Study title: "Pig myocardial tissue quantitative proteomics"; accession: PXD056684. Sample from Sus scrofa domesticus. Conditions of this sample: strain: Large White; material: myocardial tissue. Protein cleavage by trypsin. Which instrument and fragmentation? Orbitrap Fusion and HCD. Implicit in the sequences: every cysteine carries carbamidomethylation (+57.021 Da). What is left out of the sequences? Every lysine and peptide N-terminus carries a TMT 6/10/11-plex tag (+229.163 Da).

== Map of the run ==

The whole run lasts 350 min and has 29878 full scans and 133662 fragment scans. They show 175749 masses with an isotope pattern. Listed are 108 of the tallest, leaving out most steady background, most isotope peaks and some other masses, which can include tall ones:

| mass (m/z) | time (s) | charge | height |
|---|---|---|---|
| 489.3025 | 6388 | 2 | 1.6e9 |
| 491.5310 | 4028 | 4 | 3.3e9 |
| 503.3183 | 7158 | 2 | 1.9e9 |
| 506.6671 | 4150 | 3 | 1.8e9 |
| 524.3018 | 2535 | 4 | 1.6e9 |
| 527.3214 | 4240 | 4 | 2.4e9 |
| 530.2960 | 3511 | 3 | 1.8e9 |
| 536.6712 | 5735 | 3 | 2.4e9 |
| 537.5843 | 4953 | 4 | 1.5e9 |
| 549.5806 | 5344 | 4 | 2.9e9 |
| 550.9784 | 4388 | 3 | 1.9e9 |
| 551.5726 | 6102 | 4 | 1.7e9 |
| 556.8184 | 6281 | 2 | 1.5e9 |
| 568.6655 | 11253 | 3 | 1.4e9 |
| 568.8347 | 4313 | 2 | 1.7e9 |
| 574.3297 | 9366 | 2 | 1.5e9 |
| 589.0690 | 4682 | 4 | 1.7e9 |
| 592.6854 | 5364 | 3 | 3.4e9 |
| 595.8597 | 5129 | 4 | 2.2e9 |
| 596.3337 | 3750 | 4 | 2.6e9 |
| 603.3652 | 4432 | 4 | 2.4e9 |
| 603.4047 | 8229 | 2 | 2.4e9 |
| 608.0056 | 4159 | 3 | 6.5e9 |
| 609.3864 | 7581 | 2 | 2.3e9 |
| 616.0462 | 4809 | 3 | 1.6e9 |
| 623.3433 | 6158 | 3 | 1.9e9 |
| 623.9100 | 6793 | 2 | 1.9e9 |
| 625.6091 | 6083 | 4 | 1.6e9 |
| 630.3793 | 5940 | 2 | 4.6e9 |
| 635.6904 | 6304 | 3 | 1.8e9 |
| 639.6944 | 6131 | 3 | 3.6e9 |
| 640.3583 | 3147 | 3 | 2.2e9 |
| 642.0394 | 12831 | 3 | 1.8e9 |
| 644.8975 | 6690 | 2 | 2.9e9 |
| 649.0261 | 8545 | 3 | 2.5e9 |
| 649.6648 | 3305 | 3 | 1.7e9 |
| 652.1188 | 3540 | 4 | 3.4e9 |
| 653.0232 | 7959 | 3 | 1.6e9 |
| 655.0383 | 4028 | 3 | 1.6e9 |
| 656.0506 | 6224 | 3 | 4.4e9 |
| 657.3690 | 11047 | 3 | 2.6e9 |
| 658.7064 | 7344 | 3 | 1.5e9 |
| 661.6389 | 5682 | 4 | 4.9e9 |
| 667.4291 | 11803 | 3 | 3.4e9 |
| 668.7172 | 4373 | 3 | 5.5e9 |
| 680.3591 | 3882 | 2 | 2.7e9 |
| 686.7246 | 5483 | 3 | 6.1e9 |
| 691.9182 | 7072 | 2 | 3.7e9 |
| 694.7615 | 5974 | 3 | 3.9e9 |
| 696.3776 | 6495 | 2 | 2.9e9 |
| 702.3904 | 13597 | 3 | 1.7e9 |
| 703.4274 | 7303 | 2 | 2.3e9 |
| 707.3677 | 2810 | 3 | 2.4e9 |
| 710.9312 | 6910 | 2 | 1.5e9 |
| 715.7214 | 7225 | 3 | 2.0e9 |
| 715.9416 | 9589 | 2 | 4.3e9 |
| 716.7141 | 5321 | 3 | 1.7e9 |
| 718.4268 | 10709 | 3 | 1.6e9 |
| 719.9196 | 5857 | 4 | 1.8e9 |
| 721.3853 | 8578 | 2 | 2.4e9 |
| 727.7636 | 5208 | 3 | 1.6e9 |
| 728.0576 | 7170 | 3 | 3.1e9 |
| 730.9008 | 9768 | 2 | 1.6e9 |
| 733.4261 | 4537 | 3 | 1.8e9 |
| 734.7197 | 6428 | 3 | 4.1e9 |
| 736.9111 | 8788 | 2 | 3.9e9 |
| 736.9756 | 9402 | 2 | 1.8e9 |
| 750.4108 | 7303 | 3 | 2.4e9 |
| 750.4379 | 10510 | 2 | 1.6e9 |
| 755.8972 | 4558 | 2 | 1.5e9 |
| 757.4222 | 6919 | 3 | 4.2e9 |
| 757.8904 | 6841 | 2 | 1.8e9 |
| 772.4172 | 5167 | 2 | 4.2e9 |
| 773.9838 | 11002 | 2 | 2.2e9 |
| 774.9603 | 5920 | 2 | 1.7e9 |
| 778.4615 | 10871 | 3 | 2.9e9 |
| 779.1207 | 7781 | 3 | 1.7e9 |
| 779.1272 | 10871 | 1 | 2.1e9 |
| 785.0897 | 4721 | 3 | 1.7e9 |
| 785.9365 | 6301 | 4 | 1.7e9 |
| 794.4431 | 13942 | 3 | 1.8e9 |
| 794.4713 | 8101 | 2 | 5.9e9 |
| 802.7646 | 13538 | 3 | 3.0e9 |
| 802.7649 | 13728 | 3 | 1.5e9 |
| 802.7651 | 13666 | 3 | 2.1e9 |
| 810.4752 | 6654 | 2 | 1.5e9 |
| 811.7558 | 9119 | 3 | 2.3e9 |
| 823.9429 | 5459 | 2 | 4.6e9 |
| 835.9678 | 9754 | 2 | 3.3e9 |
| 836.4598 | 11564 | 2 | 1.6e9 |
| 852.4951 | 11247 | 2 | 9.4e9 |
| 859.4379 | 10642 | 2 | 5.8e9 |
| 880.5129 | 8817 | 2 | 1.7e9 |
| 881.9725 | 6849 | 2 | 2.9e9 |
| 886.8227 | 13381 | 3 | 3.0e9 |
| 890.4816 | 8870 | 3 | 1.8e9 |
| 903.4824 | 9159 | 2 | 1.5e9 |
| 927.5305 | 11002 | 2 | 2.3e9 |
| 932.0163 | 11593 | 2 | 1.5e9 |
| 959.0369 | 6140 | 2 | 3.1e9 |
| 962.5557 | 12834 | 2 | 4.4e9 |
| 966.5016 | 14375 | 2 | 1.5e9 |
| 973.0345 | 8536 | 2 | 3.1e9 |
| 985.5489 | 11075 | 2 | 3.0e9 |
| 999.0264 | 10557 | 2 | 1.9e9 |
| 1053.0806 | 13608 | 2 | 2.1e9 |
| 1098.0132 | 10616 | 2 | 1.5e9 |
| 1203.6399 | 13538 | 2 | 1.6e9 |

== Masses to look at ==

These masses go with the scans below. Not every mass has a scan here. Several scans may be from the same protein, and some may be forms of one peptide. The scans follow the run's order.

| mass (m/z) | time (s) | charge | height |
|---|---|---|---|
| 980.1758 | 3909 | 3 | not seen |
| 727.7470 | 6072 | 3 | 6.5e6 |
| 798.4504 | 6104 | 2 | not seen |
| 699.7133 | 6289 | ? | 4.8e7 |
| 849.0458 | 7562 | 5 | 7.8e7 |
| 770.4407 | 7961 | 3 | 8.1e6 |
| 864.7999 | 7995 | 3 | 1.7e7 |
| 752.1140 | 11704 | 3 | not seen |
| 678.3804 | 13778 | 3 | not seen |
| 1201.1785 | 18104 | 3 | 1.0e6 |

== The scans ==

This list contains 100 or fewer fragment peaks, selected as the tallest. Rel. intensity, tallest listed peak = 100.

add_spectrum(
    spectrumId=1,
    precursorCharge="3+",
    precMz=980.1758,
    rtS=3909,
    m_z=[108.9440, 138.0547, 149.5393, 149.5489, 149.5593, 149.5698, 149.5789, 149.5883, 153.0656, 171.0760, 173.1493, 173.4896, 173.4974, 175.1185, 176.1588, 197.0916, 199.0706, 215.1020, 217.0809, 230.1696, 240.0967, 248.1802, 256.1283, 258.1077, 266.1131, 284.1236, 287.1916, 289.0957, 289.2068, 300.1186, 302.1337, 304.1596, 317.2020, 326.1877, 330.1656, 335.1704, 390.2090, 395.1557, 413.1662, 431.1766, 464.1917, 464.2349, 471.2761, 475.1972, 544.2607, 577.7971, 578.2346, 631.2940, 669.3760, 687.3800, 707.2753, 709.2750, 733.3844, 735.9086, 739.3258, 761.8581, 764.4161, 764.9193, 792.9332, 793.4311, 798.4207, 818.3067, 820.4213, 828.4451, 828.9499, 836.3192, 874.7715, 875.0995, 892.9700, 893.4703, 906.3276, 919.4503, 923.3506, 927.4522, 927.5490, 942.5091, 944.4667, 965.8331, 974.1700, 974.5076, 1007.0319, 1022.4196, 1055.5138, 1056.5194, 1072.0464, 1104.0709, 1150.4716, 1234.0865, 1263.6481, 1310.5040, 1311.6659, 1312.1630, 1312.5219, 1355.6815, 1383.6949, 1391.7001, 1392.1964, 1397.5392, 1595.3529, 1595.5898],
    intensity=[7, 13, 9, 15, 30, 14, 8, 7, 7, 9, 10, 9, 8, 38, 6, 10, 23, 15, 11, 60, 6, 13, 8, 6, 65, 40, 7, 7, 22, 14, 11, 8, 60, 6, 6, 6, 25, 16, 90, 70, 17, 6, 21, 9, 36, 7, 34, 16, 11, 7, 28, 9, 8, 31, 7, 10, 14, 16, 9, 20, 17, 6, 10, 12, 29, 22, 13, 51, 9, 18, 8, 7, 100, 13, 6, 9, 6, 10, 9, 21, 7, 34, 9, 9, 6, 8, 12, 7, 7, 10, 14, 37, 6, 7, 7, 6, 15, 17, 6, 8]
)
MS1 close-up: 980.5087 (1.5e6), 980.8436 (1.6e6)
ID: SPPAESGAEAQSFRLPTGAQVDLQPR 35%
Assigned peaks: y_1 at 175.1185, intact tag at 230.1696, a_1 at 289.2068, b_1 at 317.2020, b_6 at 798.4207, y_17(2+) at 942.5091, precursor-H2O(3+) at 974.1700, precursor-NH3(3+) at 974.5076, b_9 at 1055.5138, b_9 13C at 1056.5194, y_25(2+) at 1311.6659, y_25(2+) 13C at 1312.1630

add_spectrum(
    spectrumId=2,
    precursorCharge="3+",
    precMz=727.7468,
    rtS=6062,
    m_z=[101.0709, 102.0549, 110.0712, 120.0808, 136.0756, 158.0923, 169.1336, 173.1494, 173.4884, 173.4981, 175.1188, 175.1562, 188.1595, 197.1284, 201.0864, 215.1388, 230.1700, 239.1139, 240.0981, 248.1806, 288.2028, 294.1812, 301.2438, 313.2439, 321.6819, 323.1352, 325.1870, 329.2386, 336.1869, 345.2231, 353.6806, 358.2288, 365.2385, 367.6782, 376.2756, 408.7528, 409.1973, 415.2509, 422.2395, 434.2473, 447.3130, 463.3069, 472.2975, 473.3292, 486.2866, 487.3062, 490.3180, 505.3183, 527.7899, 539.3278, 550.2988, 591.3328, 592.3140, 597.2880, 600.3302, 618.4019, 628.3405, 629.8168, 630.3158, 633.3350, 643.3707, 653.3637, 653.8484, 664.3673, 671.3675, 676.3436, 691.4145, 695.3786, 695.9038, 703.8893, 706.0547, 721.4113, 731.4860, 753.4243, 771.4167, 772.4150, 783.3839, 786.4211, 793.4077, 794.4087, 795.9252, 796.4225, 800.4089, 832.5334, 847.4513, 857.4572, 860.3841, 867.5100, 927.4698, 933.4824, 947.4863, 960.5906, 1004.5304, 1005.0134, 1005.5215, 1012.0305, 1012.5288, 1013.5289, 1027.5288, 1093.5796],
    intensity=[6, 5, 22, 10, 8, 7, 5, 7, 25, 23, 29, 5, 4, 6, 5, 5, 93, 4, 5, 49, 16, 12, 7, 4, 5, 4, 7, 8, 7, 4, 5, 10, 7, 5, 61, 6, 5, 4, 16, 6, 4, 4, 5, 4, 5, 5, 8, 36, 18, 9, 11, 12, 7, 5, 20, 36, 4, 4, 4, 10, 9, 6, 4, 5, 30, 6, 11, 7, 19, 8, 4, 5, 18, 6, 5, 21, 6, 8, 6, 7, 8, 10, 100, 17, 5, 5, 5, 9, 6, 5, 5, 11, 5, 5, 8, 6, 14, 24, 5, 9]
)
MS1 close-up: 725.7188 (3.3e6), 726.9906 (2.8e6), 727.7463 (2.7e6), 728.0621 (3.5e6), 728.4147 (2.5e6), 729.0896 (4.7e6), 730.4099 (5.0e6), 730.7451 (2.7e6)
ID: QGANAEPPVQQTLLEK 99%
Assigned peaks: imm(Q) at 101.0709, imm(E) at 102.0549, intact tag at 230.1700, int PPV at 294.1812, int PVQ at 325.1870, b_1 at 358.2288, y_1 at 376.2756, b_2 at 415.2509, int PPVQ at 422.2395, b_3 at 486.2866, y_2-H2O at 487.3062, y_2 at 505.3183, int PPVQQ at 550.2988, b_4 at 600.3302, y_3 at 618.4019, a_5 at 643.3707, b_5 at 671.3675, y_10(2+) at 691.4145, y_4 at 731.4860, a_6 at 772.4150, b_6-NH3 at 783.3839, b_6 at 800.4089, y_5 at 832.5334, y_6 at 960.5906, b_9 at 1093.5796

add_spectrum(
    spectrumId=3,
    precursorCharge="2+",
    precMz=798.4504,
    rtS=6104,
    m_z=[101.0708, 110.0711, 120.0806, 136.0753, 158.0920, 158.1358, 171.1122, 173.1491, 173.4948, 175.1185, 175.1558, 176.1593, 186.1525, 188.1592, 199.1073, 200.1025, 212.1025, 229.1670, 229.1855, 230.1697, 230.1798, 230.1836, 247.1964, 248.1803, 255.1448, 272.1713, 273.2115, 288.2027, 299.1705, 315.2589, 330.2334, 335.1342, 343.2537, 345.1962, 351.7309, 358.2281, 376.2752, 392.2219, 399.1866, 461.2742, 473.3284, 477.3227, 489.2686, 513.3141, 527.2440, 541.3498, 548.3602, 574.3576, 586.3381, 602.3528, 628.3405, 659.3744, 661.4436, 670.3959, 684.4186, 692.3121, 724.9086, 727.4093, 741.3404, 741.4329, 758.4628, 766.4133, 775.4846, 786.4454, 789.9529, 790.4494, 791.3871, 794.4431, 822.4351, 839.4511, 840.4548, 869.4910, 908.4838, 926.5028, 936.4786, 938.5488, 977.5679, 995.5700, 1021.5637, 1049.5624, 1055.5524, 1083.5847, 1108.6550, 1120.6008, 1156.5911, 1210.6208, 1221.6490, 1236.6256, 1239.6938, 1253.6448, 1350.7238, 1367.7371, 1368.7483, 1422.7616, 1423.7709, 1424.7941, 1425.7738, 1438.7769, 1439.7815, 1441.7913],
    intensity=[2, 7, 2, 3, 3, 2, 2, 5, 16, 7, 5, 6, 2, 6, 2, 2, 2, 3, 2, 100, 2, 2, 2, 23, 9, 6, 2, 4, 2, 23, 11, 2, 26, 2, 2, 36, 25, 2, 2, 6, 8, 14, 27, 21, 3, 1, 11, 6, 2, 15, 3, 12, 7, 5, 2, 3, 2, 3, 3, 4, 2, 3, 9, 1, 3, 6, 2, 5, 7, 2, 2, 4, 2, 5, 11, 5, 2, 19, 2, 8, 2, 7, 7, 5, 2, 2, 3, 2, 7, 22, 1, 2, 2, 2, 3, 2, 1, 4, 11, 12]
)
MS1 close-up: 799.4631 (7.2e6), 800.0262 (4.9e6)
ID: LPTEAQVDLQPR 99%
Assigned peaks: imm(Q) at 101.0708, y_1-NH3 at 158.0920, y_1 at 175.1185, intact tag at 230.1697, y_2-NH3 at 255.1448, y_2 at 272.1713, int AQV at 299.1705, a_1 at 315.2589, b_1 at 343.2537, int PTEA at 399.1866, y_4 at 513.3141, int PTEAQ at 527.2440, b_3 at 541.3498, y_5 at 628.3405, b_4 at 670.3959, y_6 at 727.4093, b_5 at 741.4329, b_6 at 869.4910, y_8 at 926.5028, y_9 at 1055.5524, b_8 at 1083.5847, y_10 at 1156.5911, y_11-NH3 at 1236.6256, y_11 at 1253.6448
Further peaks fit a co-eluting peptide: QMIGYNLATK (2+, m/z 798.96): y_1 at 376.2752, y_2 at 477.3227, b_2 at 489.2686, y_3 at 548.3602, b_3 at 602.3528, b_4 at 659.3744, y_4 at 661.4436, y_5 at 775.4846, b_5 at 822.4351, b_6 at 936.4786, y_6 at 938.5488, y_7 at 995.5700, b_7 at 1049.5624, y_8 at 1108.6550, b_8 at 1120.6008, b_9 at 1221.6490, y_9 at 1239.6938

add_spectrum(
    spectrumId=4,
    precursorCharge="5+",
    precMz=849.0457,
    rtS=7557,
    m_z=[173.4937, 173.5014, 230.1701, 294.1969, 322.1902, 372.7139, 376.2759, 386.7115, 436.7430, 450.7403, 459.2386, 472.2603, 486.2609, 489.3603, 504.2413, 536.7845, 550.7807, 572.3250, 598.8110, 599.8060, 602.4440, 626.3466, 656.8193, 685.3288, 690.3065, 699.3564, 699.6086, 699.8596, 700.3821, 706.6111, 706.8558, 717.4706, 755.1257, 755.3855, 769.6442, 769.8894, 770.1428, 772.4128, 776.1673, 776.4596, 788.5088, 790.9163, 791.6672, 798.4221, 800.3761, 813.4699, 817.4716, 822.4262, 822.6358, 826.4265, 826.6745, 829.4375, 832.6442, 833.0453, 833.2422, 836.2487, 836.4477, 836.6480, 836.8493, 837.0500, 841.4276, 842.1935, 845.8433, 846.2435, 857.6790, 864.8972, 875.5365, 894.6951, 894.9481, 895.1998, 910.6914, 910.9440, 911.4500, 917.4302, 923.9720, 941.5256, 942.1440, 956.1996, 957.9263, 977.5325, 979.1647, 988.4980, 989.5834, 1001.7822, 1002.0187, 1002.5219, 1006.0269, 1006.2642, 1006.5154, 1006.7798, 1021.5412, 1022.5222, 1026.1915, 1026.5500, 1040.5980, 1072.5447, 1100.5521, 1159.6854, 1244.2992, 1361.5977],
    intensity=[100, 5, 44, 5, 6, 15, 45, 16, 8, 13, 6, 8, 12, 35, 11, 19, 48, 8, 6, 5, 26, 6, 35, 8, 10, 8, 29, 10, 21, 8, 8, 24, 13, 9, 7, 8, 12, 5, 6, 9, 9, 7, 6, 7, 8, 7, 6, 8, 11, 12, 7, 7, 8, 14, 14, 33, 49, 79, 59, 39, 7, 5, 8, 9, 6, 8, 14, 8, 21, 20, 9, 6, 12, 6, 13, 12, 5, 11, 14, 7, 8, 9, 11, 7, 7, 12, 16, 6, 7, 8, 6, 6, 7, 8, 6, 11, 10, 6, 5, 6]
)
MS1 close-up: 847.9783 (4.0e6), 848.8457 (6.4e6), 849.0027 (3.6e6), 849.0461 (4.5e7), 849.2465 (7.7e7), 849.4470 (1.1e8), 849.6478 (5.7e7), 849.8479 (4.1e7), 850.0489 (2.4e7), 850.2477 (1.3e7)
ID: unidentified

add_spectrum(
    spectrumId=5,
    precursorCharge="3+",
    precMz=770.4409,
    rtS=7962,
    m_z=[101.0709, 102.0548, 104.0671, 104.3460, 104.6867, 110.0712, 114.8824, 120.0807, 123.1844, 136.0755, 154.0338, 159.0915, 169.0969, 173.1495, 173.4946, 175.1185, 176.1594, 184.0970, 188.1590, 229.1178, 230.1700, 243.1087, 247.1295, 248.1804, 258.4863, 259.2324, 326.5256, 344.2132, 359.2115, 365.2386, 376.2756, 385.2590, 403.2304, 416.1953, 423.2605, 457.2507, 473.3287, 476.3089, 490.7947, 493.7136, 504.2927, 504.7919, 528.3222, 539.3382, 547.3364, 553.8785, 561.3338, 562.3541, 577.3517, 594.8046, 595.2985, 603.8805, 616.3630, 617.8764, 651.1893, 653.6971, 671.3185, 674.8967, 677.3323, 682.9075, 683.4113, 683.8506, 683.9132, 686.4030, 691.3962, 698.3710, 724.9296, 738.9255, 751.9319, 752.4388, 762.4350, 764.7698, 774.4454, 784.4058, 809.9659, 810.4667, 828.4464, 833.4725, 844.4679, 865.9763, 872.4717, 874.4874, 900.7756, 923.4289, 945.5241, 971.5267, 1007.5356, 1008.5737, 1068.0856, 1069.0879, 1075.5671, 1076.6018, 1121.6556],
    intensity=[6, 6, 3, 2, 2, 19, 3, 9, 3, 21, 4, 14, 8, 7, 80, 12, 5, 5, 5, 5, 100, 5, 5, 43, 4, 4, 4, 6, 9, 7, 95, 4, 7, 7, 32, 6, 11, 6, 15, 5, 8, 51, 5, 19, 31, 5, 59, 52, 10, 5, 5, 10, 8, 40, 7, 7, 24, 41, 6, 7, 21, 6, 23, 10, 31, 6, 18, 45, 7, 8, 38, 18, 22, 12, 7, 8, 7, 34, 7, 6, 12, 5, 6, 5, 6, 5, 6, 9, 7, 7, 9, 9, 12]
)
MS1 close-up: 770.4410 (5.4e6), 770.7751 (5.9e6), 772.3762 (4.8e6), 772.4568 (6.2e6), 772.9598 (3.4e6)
ID: EKEYLLNQAAEWK 99%
Assigned peaks: imm(Q) at 101.0709, imm(E) at 102.0548, imm(Y) at 136.0755, imm(W) at 159.0915, intact tag at 230.1700, int NQ at 243.1087, b_1 at 359.2115, y_1 at 376.2756, b_3(2+) at 423.2605, b_4(2+) at 504.7919, b_5(2+) at 561.3338, y_2 at 562.3541, b_6(2+) at 617.8764, b_7(2+) at 674.8967, y_3 at 691.3962, b_8(2+) at 738.9255, y_4 at 762.4350, precursor-NH3(3+) at 764.7698, b_9(2+) at 774.4454, b_10(2+) at 809.9659, b_10(2+) 13C at 810.4667, y_5 at 833.4725, b_11-NH3(2+) at 865.9763, b_11(2+) at 874.4874, b_4 at 1008.5737, y_7 at 1075.5671, b_5 at 1121.6556
Further peaks fit a co-eluting peptide: NPDDITQEEYGEFYK (3+, m/z 769.38): y_2 at 539.3382, b_4 at 671.3185, y_3 at 686.4030, b_5 at 784.4058, y_5 at 872.4717

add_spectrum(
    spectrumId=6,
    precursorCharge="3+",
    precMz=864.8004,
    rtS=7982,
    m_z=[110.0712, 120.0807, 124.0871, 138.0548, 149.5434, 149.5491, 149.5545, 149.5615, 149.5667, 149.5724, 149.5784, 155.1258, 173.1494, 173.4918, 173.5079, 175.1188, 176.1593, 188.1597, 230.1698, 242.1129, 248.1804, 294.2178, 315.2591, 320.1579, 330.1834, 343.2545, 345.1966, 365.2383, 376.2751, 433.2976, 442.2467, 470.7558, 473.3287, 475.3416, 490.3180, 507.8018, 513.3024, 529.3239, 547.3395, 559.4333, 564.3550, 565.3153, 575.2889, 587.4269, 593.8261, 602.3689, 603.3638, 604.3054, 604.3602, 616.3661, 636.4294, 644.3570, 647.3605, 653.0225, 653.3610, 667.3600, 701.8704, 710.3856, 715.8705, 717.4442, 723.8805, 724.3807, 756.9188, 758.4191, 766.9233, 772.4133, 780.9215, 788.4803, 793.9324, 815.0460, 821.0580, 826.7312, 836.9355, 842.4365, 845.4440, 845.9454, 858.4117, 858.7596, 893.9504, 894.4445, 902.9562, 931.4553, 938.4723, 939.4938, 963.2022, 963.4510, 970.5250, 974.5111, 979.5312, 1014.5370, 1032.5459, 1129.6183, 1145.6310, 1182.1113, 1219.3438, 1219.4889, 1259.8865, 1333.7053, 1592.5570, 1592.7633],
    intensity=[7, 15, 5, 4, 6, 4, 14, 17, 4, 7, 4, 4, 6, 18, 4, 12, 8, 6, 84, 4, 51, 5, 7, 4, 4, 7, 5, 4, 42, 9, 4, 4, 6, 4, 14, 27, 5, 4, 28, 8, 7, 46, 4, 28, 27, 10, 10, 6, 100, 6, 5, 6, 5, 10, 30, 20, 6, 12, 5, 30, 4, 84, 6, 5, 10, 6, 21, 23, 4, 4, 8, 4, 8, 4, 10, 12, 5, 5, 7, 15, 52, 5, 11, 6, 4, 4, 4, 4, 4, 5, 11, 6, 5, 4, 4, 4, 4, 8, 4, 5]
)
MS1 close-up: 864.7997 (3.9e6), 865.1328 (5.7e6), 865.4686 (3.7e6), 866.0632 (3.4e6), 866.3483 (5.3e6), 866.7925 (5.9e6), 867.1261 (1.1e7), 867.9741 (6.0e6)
ID: KPNTDDGFNLEDALGGGGK 99%
Assigned peaks: imm(F) at 120.0807, intact tag at 230.1698, b_1(2+) at 294.2178, y_1 at 376.2751, y_2 at 433.2976, y_3 at 490.3180, b_5(2+) at 507.8018, y_4 at 547.3395, a_1 at 559.4333, b_6(2+) at 565.3153, b_1 at 587.4269, b_7(2+) at 593.8261, y_5 at 604.3602, b_8(2+) at 667.3600, b_9-NH3(2+) at 715.8705, y_6 at 717.4442, y_13-NH3(2+) at 723.8805, b_9(2+) at 724.3807, b_10-NH3(2+) at 772.4133, b_10(2+) at 780.9215, y_7 at 788.4803, b_11-NH3(2+) at 836.9355, b_11(2+) at 845.4440, b_11(2+) 13C at 845.9454, b_12-H2O(2+) at 893.9504, b_12-NH3(2+) at 894.4445, b_12(2+) at 902.9562, b_13(2+) at 938.4723, y_9-H2O at 1014.5370, y_9 at 1032.5459, b_6 at 1129.6183, y_10 at 1145.6310, b_8 at 1333.7053

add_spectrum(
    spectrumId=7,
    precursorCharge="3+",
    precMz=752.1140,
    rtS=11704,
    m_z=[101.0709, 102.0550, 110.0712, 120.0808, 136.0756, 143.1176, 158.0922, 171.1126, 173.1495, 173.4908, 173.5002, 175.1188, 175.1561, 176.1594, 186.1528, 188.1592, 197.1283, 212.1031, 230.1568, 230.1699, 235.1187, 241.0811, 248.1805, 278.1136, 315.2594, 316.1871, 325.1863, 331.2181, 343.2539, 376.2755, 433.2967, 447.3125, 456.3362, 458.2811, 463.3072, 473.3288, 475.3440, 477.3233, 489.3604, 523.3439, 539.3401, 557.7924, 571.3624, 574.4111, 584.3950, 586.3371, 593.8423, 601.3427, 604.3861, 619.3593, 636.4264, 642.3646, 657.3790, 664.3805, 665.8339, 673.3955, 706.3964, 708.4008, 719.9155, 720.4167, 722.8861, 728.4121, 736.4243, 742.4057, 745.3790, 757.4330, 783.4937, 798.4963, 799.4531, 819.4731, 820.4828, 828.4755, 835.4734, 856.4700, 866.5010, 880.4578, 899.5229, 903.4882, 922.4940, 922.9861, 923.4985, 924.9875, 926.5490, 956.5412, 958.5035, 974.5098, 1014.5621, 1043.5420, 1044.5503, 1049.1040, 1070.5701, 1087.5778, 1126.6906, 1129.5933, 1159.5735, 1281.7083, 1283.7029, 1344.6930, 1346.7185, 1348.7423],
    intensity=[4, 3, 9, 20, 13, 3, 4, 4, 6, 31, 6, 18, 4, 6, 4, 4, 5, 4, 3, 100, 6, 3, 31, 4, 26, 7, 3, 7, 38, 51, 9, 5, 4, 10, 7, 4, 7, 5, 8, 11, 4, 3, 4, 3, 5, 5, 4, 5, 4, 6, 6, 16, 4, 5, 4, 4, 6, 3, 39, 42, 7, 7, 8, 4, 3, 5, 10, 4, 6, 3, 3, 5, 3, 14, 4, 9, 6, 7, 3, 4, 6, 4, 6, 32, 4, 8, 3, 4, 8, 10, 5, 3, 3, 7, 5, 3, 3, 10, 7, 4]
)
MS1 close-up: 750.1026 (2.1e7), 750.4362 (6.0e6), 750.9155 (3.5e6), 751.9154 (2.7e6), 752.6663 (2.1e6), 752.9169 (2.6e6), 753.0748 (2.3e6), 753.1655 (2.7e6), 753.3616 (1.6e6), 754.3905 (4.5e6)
ID: LPTSEEKLDFLFK 80%
Assigned peaks: imm(E) at 102.0550, imm(F) at 120.0808, intact tag at 230.1699, a_1 at 315.2594, b_1 at 343.2539, y_1 at 376.2755, y_2 at 523.3439, y_3 at 636.4264, b_9(2+) at 736.4243, b_5 at 757.4330, y_4 at 783.4937, b_11(2+) at 866.5010, y_12(2+) at 956.5412
Further peaks fit a co-eluting peptide: LNEAAAGLNQAATELVQASR (3+, m/z 752.74): y_1 at 175.1188, b_3 at 586.3371, b_4 at 657.3790, y_6 at 673.3955, b_5 at 728.4121, b_6 at 799.4531, b_7 at 856.4700, y_8 at 903.4882

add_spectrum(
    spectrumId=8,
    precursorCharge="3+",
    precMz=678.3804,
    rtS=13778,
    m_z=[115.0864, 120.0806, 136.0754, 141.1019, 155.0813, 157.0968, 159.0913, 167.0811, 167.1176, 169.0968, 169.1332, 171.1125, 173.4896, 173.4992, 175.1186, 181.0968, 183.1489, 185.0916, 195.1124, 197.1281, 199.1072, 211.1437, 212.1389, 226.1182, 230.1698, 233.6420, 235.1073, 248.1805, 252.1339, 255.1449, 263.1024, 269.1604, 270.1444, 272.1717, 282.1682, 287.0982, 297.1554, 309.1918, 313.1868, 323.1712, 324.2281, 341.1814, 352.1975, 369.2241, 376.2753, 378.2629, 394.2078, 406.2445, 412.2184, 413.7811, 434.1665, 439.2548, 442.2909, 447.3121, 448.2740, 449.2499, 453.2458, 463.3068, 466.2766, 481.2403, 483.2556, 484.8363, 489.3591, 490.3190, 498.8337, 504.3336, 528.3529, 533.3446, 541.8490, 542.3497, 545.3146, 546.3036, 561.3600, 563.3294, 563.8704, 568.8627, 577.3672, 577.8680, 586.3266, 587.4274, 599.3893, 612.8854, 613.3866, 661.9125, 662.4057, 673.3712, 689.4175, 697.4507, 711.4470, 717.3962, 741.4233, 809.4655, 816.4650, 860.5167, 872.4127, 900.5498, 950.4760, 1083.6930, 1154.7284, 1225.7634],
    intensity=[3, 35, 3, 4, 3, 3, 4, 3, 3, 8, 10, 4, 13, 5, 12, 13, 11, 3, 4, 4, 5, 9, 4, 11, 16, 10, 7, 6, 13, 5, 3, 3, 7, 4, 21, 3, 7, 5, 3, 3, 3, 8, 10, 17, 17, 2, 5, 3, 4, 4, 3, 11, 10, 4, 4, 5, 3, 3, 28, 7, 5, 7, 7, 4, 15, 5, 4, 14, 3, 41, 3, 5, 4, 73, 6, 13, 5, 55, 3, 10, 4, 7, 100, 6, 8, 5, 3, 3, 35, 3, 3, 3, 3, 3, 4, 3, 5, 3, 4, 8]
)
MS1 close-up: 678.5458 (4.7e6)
ID: unidentified

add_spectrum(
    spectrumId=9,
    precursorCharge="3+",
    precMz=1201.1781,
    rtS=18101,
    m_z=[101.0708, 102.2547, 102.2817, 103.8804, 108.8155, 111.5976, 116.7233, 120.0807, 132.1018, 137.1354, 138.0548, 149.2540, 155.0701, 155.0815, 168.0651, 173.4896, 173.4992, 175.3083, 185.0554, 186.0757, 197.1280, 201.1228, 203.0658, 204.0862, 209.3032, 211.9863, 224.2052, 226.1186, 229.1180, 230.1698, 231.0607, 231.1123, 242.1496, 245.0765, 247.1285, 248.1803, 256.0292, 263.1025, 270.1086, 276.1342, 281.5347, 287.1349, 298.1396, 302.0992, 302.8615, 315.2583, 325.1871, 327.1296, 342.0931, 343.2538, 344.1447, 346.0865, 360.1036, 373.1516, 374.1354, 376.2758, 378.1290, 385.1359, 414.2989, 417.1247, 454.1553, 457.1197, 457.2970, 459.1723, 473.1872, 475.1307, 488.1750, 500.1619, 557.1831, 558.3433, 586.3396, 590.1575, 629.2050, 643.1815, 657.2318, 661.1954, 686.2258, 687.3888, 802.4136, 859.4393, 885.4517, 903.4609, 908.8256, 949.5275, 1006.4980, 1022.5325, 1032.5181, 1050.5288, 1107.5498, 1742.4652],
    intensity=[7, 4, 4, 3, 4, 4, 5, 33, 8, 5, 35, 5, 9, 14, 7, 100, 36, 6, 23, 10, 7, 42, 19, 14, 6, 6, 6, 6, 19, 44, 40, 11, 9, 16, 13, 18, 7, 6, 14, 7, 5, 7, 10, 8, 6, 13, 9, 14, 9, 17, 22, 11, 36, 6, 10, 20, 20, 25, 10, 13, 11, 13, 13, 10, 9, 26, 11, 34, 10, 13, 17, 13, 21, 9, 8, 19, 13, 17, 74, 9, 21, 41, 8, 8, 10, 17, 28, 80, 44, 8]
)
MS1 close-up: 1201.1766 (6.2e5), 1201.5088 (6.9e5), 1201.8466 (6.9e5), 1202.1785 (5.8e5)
ID: INETDTFGPGDDDEIQFDDIADDDEDIDDI 90%
Assigned peaks: imm(Q) at 101.0708, imm(F) at 120.0807, y_1 at 132.1018, y_2-H2O at 229.1180, intact tag at 230.1698, y_2 at 247.1285, int PGD at 270.1086, int ADD at 302.0992, a_1 at 315.2583, int GPGD at 327.1296, int DDE-H2O at 342.0931, b_1 at 343.2538, y_3-H2O at 344.1447, int DDD at 346.0865, int DDE at 360.1036, int FDD at 378.1290, int PGDD at 385.1359, int ADDD at 417.1247, b_2 at 457.2970, int DIDD at 459.1723, int DDEI at 473.1872, int DDDE at 475.1307, int PGDDD at 500.1619, a_3 at 558.3433, b_3 at 586.3396, int PGDDDE at 629.2050, b_4 at 687.3888, b_5 at 802.4136, b_6-H2O at 885.4517, b_6 at 903.4609, a_7 at 1022.5325, b_7-H2O at 1032.5181, b_7 at 1050.5288, b_8 at 1107.5498

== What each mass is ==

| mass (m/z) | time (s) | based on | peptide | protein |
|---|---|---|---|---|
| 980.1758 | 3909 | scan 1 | SPPAESGAEAQSFRLPTGAQVDLQPR (only a guess) | a variant or close relative of TXLNB, if the peptide is right |
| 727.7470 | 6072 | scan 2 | QGANAEPPVQQTLLEK | CD99 molecule (Xg blood group) (A0A4X1TX07) |
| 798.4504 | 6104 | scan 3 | LPTEAQVDLQPR | TXLNB |
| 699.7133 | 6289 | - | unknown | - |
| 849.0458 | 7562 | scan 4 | unknown | - |
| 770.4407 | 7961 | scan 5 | EKEYLLNQAAEWK | TXLNB |
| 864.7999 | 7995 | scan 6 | KPNTDDGFNLEDALGGGGK | CD99 molecule (Xg blood group) (A0A4X1TX07) |
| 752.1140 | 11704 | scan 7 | LPTSEEKLDFLFK (uncertain) | TXLNB, if the peptide is right |
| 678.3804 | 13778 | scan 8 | unknown | - |
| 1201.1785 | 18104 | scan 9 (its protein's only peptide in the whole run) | INETDTFGPGDDDEIQFDDIADDDEDIDDI | RPS6KA3 (rests on one peptide) |

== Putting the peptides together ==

- Scans 2 and 6: 2 peptides of CD99 molecule (Xg blood group) (A0A4X1TX07). These scans cover residues 84-102 and 235-250 of its 250 residues.
- Scans 3 and 5: 2 peptides of Taxilin beta (TXLNB, A0A8D1CRE1). These scans cover residues 336-348 and 600-611 of its 676 residues. Scans 1 and 7 may belong here too.